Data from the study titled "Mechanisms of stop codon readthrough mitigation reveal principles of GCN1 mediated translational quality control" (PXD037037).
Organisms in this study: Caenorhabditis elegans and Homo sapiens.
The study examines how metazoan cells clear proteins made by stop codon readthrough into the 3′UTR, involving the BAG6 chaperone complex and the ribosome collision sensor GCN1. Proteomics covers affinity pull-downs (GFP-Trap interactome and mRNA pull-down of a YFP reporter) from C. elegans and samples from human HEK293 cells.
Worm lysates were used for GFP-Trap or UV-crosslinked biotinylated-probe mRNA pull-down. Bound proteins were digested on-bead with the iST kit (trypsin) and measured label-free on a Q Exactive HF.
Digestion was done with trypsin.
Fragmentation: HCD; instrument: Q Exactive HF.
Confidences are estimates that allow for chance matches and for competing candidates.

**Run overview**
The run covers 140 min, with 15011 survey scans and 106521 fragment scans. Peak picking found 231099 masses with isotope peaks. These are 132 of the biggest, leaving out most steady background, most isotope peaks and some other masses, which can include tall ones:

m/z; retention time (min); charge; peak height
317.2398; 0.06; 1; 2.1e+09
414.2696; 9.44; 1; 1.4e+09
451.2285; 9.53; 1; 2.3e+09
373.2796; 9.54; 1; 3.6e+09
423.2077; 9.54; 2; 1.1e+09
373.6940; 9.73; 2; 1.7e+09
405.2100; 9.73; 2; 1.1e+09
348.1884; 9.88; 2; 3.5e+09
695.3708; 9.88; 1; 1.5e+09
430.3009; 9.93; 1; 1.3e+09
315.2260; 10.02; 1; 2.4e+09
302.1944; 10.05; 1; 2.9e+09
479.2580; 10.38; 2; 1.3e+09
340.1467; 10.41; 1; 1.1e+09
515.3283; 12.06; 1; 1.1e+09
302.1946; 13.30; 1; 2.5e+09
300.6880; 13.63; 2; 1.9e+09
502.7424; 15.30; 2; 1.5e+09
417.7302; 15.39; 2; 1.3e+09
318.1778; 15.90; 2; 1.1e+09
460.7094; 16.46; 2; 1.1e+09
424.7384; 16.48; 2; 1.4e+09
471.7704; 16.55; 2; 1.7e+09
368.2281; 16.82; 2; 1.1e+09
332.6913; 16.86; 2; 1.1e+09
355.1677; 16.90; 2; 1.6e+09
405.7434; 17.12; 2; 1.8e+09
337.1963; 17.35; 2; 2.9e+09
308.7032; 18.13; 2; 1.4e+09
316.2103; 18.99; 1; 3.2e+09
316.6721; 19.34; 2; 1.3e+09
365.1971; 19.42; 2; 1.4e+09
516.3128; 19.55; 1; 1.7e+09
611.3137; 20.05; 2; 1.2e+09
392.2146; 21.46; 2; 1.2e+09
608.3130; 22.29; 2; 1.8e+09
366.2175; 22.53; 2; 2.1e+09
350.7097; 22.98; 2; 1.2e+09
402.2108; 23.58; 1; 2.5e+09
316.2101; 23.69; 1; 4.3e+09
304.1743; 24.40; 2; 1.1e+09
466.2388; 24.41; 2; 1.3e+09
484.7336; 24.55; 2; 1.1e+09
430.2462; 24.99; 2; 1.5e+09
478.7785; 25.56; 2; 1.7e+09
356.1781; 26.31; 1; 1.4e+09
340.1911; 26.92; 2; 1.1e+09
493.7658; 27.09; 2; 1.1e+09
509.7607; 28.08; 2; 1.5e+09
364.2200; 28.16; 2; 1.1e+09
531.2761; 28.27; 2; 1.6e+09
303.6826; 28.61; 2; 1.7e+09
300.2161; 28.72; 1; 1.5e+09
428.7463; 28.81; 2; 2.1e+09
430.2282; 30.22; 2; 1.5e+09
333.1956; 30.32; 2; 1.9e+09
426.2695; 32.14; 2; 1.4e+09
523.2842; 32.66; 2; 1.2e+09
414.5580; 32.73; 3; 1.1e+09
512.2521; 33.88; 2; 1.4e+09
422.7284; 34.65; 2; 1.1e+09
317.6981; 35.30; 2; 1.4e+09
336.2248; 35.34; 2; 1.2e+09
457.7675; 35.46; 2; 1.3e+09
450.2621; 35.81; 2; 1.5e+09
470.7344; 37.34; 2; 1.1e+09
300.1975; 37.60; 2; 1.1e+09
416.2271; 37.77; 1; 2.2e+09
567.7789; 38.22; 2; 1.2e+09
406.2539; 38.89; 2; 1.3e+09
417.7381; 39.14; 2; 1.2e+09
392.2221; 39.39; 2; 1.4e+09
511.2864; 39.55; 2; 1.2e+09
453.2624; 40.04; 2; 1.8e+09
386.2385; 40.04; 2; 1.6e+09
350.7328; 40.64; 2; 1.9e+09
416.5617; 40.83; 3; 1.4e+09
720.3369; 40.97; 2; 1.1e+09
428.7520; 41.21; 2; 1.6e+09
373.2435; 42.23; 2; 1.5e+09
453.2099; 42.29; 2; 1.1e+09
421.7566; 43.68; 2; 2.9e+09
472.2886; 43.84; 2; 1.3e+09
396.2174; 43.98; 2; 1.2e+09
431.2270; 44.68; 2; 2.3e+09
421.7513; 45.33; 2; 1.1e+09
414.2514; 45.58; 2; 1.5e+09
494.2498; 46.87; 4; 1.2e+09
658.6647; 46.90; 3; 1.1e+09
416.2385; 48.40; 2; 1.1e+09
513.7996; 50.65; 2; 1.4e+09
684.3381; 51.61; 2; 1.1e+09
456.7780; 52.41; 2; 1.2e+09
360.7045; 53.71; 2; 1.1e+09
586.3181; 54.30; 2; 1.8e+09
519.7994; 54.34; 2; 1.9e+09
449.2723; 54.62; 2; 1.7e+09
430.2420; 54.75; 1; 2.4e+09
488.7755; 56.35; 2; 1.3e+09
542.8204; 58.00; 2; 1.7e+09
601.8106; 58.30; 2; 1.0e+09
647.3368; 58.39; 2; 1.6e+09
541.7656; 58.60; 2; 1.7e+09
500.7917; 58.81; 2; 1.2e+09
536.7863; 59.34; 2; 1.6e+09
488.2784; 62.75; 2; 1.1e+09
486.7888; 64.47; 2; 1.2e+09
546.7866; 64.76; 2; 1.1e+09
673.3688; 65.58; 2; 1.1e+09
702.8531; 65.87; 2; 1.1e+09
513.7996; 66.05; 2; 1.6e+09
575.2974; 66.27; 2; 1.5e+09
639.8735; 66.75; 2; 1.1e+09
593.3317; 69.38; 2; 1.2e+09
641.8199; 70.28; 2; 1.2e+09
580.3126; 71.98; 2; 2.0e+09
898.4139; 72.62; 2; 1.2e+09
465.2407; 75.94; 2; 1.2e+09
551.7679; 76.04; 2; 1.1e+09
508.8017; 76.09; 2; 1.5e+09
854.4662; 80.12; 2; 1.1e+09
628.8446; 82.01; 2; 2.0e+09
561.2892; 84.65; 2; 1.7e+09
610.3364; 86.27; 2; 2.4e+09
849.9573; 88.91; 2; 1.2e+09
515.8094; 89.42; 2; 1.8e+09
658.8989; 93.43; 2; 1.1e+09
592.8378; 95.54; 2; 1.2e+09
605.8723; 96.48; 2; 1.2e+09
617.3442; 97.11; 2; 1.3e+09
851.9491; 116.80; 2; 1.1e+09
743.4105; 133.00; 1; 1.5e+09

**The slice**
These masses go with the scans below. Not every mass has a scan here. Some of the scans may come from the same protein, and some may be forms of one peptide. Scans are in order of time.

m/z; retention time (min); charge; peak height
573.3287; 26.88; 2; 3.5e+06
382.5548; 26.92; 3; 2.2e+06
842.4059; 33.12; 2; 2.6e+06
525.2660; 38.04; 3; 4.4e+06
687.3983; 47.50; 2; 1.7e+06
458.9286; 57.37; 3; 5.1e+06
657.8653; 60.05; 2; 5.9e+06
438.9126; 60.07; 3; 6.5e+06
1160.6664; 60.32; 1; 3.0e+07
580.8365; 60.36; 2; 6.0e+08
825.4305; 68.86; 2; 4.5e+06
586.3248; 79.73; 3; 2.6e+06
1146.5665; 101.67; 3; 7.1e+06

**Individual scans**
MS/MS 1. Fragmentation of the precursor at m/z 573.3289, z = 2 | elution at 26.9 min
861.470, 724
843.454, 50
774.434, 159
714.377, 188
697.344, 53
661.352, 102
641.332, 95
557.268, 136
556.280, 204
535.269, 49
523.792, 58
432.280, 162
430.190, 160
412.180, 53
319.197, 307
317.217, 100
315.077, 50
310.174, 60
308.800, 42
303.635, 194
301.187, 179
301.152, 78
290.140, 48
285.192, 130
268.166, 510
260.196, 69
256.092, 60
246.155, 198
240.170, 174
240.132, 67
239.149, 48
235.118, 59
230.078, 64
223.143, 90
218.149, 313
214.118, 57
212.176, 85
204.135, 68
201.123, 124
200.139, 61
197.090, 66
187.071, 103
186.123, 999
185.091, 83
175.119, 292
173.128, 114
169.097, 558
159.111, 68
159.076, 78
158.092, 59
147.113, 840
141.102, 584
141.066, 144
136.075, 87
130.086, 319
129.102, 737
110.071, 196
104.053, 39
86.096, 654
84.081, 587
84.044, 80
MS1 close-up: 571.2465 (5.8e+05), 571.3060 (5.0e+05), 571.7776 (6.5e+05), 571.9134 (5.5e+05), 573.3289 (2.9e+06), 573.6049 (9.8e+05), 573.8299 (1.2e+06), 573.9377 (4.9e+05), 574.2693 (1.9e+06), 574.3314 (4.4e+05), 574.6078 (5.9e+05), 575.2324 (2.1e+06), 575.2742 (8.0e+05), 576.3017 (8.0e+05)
Top hit: VK(+57.02)SLNDITAK
Confidence: probable, 90%
From: ATP synthase peripheral stalk subunit OSCP, mitochondrial (ATP5PO, P48047, Homo sapiens)
Assignments: {"84.081": "immonium K-NH3", "86.096": "immonium L/I", "129.102": "y1-H2O", "130.086": "y1-NH3", "147.113": "y1", "200.139": "y2-H2O", "201.123": "y2-NH3", "218.149": "y2", "230.078": "internal ND", "268.166": "b2-NH3", "285.192": "b2", "301.187": "y3-H2O", "319.197": "y3", "430.190": "internal SLND", "432.280": "y4", "523.792": "y9++", "661.352": "y6", "697.344": "b6-NH3", "714.377": "b6", "774.434": "y7", "843.454": "y8-H2O", "861.470": "y8"}

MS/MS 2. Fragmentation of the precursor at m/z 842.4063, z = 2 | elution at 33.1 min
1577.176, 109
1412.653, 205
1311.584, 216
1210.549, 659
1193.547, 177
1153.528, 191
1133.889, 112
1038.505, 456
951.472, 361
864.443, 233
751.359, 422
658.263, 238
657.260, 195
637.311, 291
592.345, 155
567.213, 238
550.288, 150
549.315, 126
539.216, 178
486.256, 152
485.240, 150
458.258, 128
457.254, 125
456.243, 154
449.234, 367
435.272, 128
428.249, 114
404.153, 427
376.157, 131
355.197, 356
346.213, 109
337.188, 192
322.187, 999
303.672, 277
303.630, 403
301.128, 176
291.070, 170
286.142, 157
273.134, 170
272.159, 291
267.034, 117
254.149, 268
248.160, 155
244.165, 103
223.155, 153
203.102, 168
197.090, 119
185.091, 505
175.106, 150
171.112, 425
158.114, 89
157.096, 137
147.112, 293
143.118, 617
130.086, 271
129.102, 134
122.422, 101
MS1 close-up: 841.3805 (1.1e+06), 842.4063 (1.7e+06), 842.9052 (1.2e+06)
Top hit: GLTTTGN(+0.98)SSLNSTSNTK
Confidence: secure, 99%
From: Zinc finger RNA-binding protein (ZFR, Q96KR1, Homo sapiens)
Assignments: {"129.102": "y1-H2O", "130.086": "y1-NH3", "143.118": "a2", "147.112": "y1", "171.112": "b2", "175.106": "internal TT-CO", "185.091": "internal TT-H2O", "203.102": "internal TT", "244.165": "a3", "248.160": "y2", "254.149": "b3-H2O", "272.159": "b3", "355.197": "b4-H2O", "449.234": "y4", "456.243": "b5-H2O", "550.288": "y5", "637.311": "y6", "751.359": "y7", "864.443": "y8", "951.472": "y9", "1038.505": "y10", "1153.528": "y11", "1210.549": "y12", "1311.584": "y13", "1412.653": "y14"}

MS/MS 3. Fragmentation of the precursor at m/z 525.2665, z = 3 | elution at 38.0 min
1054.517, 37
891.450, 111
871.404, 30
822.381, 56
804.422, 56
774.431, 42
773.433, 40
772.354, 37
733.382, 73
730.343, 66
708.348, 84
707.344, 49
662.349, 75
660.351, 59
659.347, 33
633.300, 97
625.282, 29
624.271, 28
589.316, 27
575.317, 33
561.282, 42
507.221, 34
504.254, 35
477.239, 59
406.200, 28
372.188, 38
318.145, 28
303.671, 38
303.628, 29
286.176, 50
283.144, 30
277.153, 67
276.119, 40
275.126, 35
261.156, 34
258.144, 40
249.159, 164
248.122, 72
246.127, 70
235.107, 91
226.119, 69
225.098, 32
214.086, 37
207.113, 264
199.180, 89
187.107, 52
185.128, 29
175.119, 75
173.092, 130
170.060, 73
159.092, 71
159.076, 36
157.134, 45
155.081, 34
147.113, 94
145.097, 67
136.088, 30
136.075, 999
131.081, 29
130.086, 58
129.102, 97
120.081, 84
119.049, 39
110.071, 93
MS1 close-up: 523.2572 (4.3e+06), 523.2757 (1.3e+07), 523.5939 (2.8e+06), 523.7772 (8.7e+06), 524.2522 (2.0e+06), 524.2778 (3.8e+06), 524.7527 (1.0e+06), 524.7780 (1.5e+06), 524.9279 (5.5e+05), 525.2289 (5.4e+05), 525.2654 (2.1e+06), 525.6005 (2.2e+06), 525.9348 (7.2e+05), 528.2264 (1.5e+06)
Top hit: YATALYSAASK(+58.01)QNK
Confidence: favoured, 75%
From: ATP synthase peripheral stalk subunit OSCP, mitochondrial (ATP5PO, P48047, Homo sapiens), if the peptide is right
Assignments: {"129.102": "y1-H2O", "130.086": "y1-NH3", "131.081": "y2++", "136.075": "immonium Y", "145.097": "internal AT-CO", "147.113": "y1", "155.081": "internal AT-H2O", "157.134": "internal AL-CO", "159.076": "internal SA", "173.092": "internal AT", "185.128": "internal AL", "207.113": "a2", "235.107": "b2", "249.159": "internal LY-CO", "261.156": "y2", "277.153": "internal LY", "286.176": "internal TAL", "318.145": "b3-H2O", "372.188": "y3-NH3", "575.317": "y4", "662.349": "y5", "733.382": "y6", "804.422": "y7", "891.450": "y8", "1054.517": "y9"}

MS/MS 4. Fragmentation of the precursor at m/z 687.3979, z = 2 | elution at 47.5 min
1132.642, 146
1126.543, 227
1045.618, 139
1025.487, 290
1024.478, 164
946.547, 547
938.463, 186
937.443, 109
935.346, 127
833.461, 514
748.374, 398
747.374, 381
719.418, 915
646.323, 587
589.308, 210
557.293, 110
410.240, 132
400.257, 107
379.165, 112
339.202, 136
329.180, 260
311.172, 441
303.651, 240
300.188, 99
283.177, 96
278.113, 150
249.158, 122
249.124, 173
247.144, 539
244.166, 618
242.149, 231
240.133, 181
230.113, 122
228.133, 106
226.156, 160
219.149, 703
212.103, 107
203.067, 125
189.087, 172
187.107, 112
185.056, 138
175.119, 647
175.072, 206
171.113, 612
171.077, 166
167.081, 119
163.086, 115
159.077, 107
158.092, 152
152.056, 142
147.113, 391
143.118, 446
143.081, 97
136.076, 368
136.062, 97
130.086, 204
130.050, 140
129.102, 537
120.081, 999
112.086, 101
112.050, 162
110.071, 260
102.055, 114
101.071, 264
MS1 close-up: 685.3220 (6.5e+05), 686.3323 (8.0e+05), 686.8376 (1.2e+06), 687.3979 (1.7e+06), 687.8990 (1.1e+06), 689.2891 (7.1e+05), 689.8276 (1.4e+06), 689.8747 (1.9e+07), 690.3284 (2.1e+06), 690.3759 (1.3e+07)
Top hit: VAASVLNPYVK(+57.02)R
Confidence: favoured, 70%
From: ATP synthase peripheral stalk subunit OSCP, mitochondrial (ATP5PO, P48047, Homo sapiens), if the peptide is right
Assignments: {"112.086": "immonium R-NH3", "136.076": "immonium Y", "143.118": "a2", "158.092": "y1-NH3", "171.113": "b2", "175.119": "y1", "212.103": "internal AAS-H2O", "230.113": "internal AAS", "242.149": "b3", "311.172": "b4-H2O", "329.180": "b4", "410.240": "b5-H2O", "719.418": "y5", "833.461": "y6", "946.547": "y7", "1045.618": "y8", "1132.642": "y9"}

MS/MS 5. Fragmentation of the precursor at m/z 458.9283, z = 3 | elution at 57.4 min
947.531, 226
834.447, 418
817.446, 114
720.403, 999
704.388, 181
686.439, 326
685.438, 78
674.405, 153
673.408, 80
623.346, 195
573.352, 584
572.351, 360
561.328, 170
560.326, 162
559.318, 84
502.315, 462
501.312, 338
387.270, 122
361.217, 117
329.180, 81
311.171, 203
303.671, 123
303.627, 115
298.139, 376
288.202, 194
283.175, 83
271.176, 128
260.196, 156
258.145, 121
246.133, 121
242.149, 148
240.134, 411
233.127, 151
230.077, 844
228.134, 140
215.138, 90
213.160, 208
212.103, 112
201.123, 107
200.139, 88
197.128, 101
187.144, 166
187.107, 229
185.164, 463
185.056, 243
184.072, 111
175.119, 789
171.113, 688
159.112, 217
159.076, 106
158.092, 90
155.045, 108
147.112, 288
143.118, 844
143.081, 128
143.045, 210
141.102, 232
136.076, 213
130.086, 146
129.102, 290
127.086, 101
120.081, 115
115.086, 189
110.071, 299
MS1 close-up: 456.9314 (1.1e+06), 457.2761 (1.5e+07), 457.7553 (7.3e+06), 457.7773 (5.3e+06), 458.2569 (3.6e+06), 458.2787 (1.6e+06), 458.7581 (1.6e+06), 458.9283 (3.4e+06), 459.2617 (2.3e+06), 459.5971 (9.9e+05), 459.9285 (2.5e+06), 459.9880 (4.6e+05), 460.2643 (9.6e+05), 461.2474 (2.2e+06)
Top hit: VAASVLNPYVK(+58.01)R
Confidence: favoured, 75%
From: ATP synthase peripheral stalk subunit OSCP, mitochondrial (ATP5PO, P48047, Homo sapiens), if the peptide is right
Assignments: {"136.076": "immonium Y", "143.118": "a2", "158.092": "y1-NH3", "171.113": "b2", "175.119": "y1", "240.134": "internal ASV-H2O", "242.149": "b3", "258.145": "internal ASV", "303.671": "y4-NH3++", "311.171": "b4-H2O", "329.180": "b4", "361.217": "y2", "623.346": "y4", "720.403": "y5", "834.447": "y6", "947.531": "y7"}

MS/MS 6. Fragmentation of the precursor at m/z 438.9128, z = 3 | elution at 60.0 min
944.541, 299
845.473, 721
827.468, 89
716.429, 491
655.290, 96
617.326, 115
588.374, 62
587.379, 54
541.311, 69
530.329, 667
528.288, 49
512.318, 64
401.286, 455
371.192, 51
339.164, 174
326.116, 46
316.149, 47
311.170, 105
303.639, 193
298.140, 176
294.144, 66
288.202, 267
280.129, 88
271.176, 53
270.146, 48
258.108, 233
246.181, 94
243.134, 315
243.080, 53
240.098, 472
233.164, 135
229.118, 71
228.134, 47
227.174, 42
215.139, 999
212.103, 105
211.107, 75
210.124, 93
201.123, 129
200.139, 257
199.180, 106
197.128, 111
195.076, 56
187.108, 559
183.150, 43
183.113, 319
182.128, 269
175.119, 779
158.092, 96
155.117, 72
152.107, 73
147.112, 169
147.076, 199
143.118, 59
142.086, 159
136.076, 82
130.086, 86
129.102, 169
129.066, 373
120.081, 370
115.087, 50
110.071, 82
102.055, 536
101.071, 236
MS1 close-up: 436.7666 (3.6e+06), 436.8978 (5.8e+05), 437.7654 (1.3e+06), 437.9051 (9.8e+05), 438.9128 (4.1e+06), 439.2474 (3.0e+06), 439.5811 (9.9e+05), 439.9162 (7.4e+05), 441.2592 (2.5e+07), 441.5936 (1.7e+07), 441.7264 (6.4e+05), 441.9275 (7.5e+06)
Top hit: LEQVEK(+58.01)ELLR
Confidence: favoured, 75%
From: ATP synthase peripheral stalk subunit OSCP, mitochondrial (ATP5PO, P48047, Homo sapiens), if the peptide is right
Assignments: {"101.071": "immonium Q", "102.055": "immonium E", "158.092": "y1-NH3", "175.119": "y1", "199.180": "internal LL-CO", "200.139": "internal QV-CO", "201.123": "internal VE-CO", "211.107": "internal VE-H2O", "215.139": "a2", "227.174": "internal LL", "228.134": "internal QV", "229.118": "internal VE", "240.098": "internal EQ-H2O", "243.134": "b2", "258.108": "internal EQ", "271.176": "y2-NH3", "288.202": "y2", "298.140": "internal EK(+58.01)-H2O", "316.149": "internal EK(+58.01)", "371.192": "b3", "401.286": "y3", "512.318": "y4-H2O", "528.288": "y8-NH3++", "530.329": "y4", "716.429": "y5", "827.468": "y6-H2O", "845.473": "y6", "944.541": "y7"}

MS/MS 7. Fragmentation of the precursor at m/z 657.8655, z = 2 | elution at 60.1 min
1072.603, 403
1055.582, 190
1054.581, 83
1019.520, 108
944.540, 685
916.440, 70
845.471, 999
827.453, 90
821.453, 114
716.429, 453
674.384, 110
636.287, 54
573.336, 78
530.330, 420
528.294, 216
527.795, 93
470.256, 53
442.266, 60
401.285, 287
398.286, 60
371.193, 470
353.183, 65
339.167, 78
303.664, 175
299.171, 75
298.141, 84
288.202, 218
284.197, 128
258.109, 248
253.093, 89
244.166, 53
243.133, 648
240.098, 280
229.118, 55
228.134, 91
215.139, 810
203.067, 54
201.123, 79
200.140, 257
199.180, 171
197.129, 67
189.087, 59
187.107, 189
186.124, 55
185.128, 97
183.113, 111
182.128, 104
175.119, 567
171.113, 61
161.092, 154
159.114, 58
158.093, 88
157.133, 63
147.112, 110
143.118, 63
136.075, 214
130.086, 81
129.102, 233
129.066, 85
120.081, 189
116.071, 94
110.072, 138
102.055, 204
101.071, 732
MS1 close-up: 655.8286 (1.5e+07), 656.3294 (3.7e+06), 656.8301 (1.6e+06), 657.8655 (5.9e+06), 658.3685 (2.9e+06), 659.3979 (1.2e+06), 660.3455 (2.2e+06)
Top hit: LEQVEK(+58.01)ELLR
Confidence: favoured, 75%
From: ATP synthase peripheral stalk subunit OSCP, mitochondrial (ATP5PO, P48047, Homo sapiens), if the peptide is right
Assignments: {"101.071": "immonium Q", "102.055": "immonium E", "158.093": "y1-NH3", "175.119": "y1", "200.140": "internal QV-CO", "201.123": "internal VE-CO", "215.139": "a2", "228.134": "internal QV", "229.118": "internal VE", "240.098": "internal EQ-H2O", "243.133": "b2", "258.109": "internal EQ", "288.202": "y2", "353.183": "b3-H2O", "371.193": "b3", "401.285": "y3", "442.266": "a4", "470.256": "b4", "527.795": "y8-H2O++", "528.294": "y8-NH3++", "530.330": "y4", "716.429": "y5", "845.471": "y6", "944.540": "y7", "1054.581": "y8-H2O", "1072.603": "y8"}

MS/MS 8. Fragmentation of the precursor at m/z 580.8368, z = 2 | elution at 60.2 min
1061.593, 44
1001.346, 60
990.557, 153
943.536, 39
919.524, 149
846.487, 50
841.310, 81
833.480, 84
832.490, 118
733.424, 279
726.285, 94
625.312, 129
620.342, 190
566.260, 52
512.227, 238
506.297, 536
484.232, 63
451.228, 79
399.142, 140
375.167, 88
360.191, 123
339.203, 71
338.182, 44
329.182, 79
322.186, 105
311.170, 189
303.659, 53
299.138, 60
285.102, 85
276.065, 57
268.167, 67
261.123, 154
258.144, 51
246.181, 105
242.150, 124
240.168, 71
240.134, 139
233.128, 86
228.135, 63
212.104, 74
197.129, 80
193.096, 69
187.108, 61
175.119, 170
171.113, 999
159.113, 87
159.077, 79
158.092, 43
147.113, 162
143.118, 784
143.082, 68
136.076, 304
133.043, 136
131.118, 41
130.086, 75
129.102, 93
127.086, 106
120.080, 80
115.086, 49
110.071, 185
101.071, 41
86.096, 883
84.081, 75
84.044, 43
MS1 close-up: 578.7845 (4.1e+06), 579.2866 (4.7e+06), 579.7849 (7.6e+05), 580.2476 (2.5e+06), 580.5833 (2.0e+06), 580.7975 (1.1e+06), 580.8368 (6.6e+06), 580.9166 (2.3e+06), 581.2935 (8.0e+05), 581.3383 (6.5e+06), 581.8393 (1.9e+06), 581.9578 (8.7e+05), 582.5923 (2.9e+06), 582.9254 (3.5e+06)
Top hit: VAASVLNPYVK
Confidence: secure, 99%
From: ATP synthase peripheral stalk subunit OSCP, mitochondrial (ATP5PO, P48047, Homo sapiens)
Assignments: {"84.081": "immonium K-NH3", "86.096": "immonium L/I", "115.086": "internal AA-CO", "129.102": "y1-H2O", "130.086": "y1-NH3", "136.076": "immonium Y", "143.082": "internal AA", "143.118": "a2", "147.113": "y1", "159.077": "internal AS", "159.113": "internal SV-CO", "171.113": "b2", "187.108": "internal SV", "212.104": "internal NP", "228.135": "internal LN", "233.128": "internal PY-CO", "240.134": "internal ASV-H2O", "242.150": "b3", "246.181": "y2", "258.144": "internal ASV", "261.123": "internal PY", "311.170": "b4-H2O", "329.182": "b4", "360.191": "internal PYV", "375.167": "internal NPY", "506.297": "y4", "620.342": "y5", "733.424": "y6", "832.490": "y7", "919.524": "y8", "990.557": "y9", "1061.593": "y10"}

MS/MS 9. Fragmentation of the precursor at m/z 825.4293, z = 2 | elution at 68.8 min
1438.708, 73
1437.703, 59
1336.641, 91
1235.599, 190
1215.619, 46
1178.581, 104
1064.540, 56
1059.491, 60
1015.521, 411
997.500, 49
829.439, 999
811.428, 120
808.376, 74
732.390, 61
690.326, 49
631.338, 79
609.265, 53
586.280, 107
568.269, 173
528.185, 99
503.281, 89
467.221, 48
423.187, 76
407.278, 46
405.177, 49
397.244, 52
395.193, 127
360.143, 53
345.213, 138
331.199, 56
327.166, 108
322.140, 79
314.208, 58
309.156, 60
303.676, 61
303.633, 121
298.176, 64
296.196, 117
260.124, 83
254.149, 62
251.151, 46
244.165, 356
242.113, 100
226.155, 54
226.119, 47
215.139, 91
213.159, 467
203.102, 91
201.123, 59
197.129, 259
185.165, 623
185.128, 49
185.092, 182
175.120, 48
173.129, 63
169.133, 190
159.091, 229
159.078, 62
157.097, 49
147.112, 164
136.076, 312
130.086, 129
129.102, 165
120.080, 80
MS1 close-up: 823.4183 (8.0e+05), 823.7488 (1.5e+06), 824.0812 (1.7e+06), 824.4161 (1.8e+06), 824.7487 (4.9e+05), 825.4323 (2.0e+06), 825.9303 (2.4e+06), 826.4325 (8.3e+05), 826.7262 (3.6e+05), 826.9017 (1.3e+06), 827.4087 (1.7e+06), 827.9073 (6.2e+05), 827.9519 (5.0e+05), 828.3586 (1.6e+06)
Top hit: VLTTGYWPTQSATPK
Confidence: secure, 99%
From: Cullin-3 (CUL3, Q13618, Homo sapiens)
Assignments: {"129.102": "y1-H2O", "130.086": "y1-NH3", "136.076": "immonium Y", "147.112": "y1", "159.078": "internal TG", "159.091": "immonium W", "185.092": "internal TT-H2O", "185.165": "a2", "197.129": "internal LT-H2O", "203.102": "internal TT", "213.159": "b2", "215.139": "internal LT", "226.155": "y2-H2O", "242.113": "internal TTG-H2O", "244.165": "y2", "260.124": "internal TTG", "296.196": "b3-H2O", "309.156": "internal PTQ-H2O", "314.208": "b3", "322.140": "internal TGY", "327.166": "internal PTQ", "345.213": "y3", "397.244": "b4-H2O", "423.187": "internal TTGY", "503.281": "y5", "586.280": "internal PTQSAT", "631.338": "y6", "732.390": "y7", "811.428": "y8-H2O", "829.439": "y8", "997.500": "y9-H2O", "1015.521": "y9", "1178.581": "y10", "1235.599": "y11", "1336.641": "y12", "1437.703": "y13", "1438.708": "y13 isotope"}

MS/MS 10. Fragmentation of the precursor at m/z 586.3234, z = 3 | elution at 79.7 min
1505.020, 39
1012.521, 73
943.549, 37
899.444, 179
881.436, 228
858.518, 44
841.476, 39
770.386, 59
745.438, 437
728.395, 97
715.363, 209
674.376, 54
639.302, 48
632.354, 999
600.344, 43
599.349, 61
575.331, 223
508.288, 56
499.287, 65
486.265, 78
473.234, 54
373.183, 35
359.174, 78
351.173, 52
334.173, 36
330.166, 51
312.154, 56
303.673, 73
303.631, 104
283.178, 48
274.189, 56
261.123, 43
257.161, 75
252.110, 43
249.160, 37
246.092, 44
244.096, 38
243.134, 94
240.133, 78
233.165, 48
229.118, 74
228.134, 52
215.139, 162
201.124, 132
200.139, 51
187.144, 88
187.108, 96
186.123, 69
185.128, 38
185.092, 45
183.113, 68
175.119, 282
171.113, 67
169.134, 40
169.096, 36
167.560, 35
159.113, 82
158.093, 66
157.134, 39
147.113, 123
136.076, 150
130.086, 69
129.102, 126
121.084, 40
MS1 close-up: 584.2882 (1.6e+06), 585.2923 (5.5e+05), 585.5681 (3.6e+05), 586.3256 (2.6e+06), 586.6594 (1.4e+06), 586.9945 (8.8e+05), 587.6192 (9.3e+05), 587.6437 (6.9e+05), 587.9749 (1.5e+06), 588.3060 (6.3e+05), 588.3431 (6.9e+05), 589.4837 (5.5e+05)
Top hit: LEAK(+57.02)TDPSILGGMIVR
Confidence: favoured, 70%
From: ATP synthase peripheral stalk subunit OSCP, mitochondrial (ATP5PO, P48047, Homo sapiens), if the peptide is right
Assignments: {"158.093": "y1-NH3", "171.113": "internal LG", "175.119": "y1", "183.113": "internal SI-H2O", "185.092": "internal PS", "201.124": "internal SI", "215.139": "a2", "228.134": "internal LGG", "243.134": "b2", "246.092": "internal GGM", "257.161": "y2-NH3", "274.189": "y2", "359.174": "internal LGGM", "473.234": "internal AK(+57.02)TD", "499.287": "b4", "575.331": "y5", "600.344": "b5", "632.354": "y6", "715.363": "b6", "745.438": "y7", "858.518": "y8", "881.436": "b8-H2O", "899.444": "b8", "1012.521": "b9"}

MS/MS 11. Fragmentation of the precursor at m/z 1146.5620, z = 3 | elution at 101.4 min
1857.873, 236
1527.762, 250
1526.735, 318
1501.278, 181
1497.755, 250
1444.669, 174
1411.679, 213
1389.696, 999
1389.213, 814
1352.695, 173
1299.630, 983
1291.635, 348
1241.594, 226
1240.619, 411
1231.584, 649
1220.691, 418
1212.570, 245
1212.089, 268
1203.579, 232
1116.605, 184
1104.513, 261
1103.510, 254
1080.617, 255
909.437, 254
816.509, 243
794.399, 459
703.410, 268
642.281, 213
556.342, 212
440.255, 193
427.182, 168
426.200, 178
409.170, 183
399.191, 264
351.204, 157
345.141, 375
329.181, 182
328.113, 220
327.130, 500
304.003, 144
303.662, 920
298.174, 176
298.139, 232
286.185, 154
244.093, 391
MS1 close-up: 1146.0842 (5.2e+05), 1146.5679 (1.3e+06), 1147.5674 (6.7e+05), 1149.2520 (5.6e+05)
Top hit: QDTVSEPVTPASLAALQSDVQ(+0.98)PVGHDYVEEVR
Confidence: outside chance, 30%
Alternatives: QDTVSEPVTPASLAALQSDVQPVGHDYVEEVR selected as M+1 - outside chance, 30%; QDTVSEPVTPASLAALQ(+0.98)SDVQPVGHDYVEEVR - outside chance, 25%
From: Zinc finger RNA-binding protein (ZFR, Q96KR1, Homo sapiens)
Assignments, taking the likeliest candidate: {"244.093": "b2", "298.174": "internal PVT", "327.130": "b3-H2O", "328.113": "b3-NH3", "329.181": "internal LQS", "345.141": "b3", "426.200": "b4-H2O", "427.182": "b4-NH3", "642.281": "b6-H2O", "794.399": "y6", "909.437": "y7", "1103.510": "y9", "1104.513": "y9 isotope", "1212.570": "b12", "1291.635": "y24++", "1299.630": "y11", "1389.696": "y26++", "1497.755": "y28++", "1527.762": "y13", "1857.873": "y16"}

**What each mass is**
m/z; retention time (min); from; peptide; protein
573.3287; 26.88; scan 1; VK(+57.02)SLNDITAK; ATP5PO
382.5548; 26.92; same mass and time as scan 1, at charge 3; VK(+57.02)SLNDITAK; ATP5PO
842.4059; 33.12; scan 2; GLTTTGN(+0.98)SSLNSTSNTK; ZFR
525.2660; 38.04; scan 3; YATALYSAASK(+58.01)QNK (uncertain); ATP5PO, if the peptide is right
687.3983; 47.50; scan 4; VAASVLNPYVK(+57.02)R (uncertain); ATP5PO, if the peptide is right
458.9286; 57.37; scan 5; VAASVLNPYVK(+58.01)R (uncertain); ATP5PO, if the peptide is right
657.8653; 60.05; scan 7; LEQVEK(+58.01)ELLR (uncertain); ATP5PO, if the peptide is right
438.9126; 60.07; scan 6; LEQVEK(+58.01)ELLR (uncertain); ATP5PO, if the peptide is right
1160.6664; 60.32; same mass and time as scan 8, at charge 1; VAASVLNPYVK; ATP5PO
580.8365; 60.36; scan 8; VAASVLNPYVK; ATP5PO
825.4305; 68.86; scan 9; VLTTGYWPTQSATPK; CUL3
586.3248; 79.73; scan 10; LEAK(+57.02)TDPSILGGMIVR (uncertain); ATP5PO, if the peptide is right
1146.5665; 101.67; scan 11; QDTVSEPVTPASLAALQSDVQ(+0.98)PVGHDYVEEVR (modification uncertain); ZFR

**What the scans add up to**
- Scans 1 and 8: 2 peptides of ATP synthase peripheral stalk subunit OSCP, mitochondrial (ATP5PO, P48047, Homo sapiens). These scans cover residues 74-84 and 89-98 of its 213 residues. Scans 3, 4, 5, 6, 7 and 10 may belong here too.
- Scans 2 and 11: 2 peptides of Zinc finger RNA-binding protein (ZFR, Q96KR1, Homo sapiens). These scans cover residues 468-484 and 542-573 of its 1074 residues.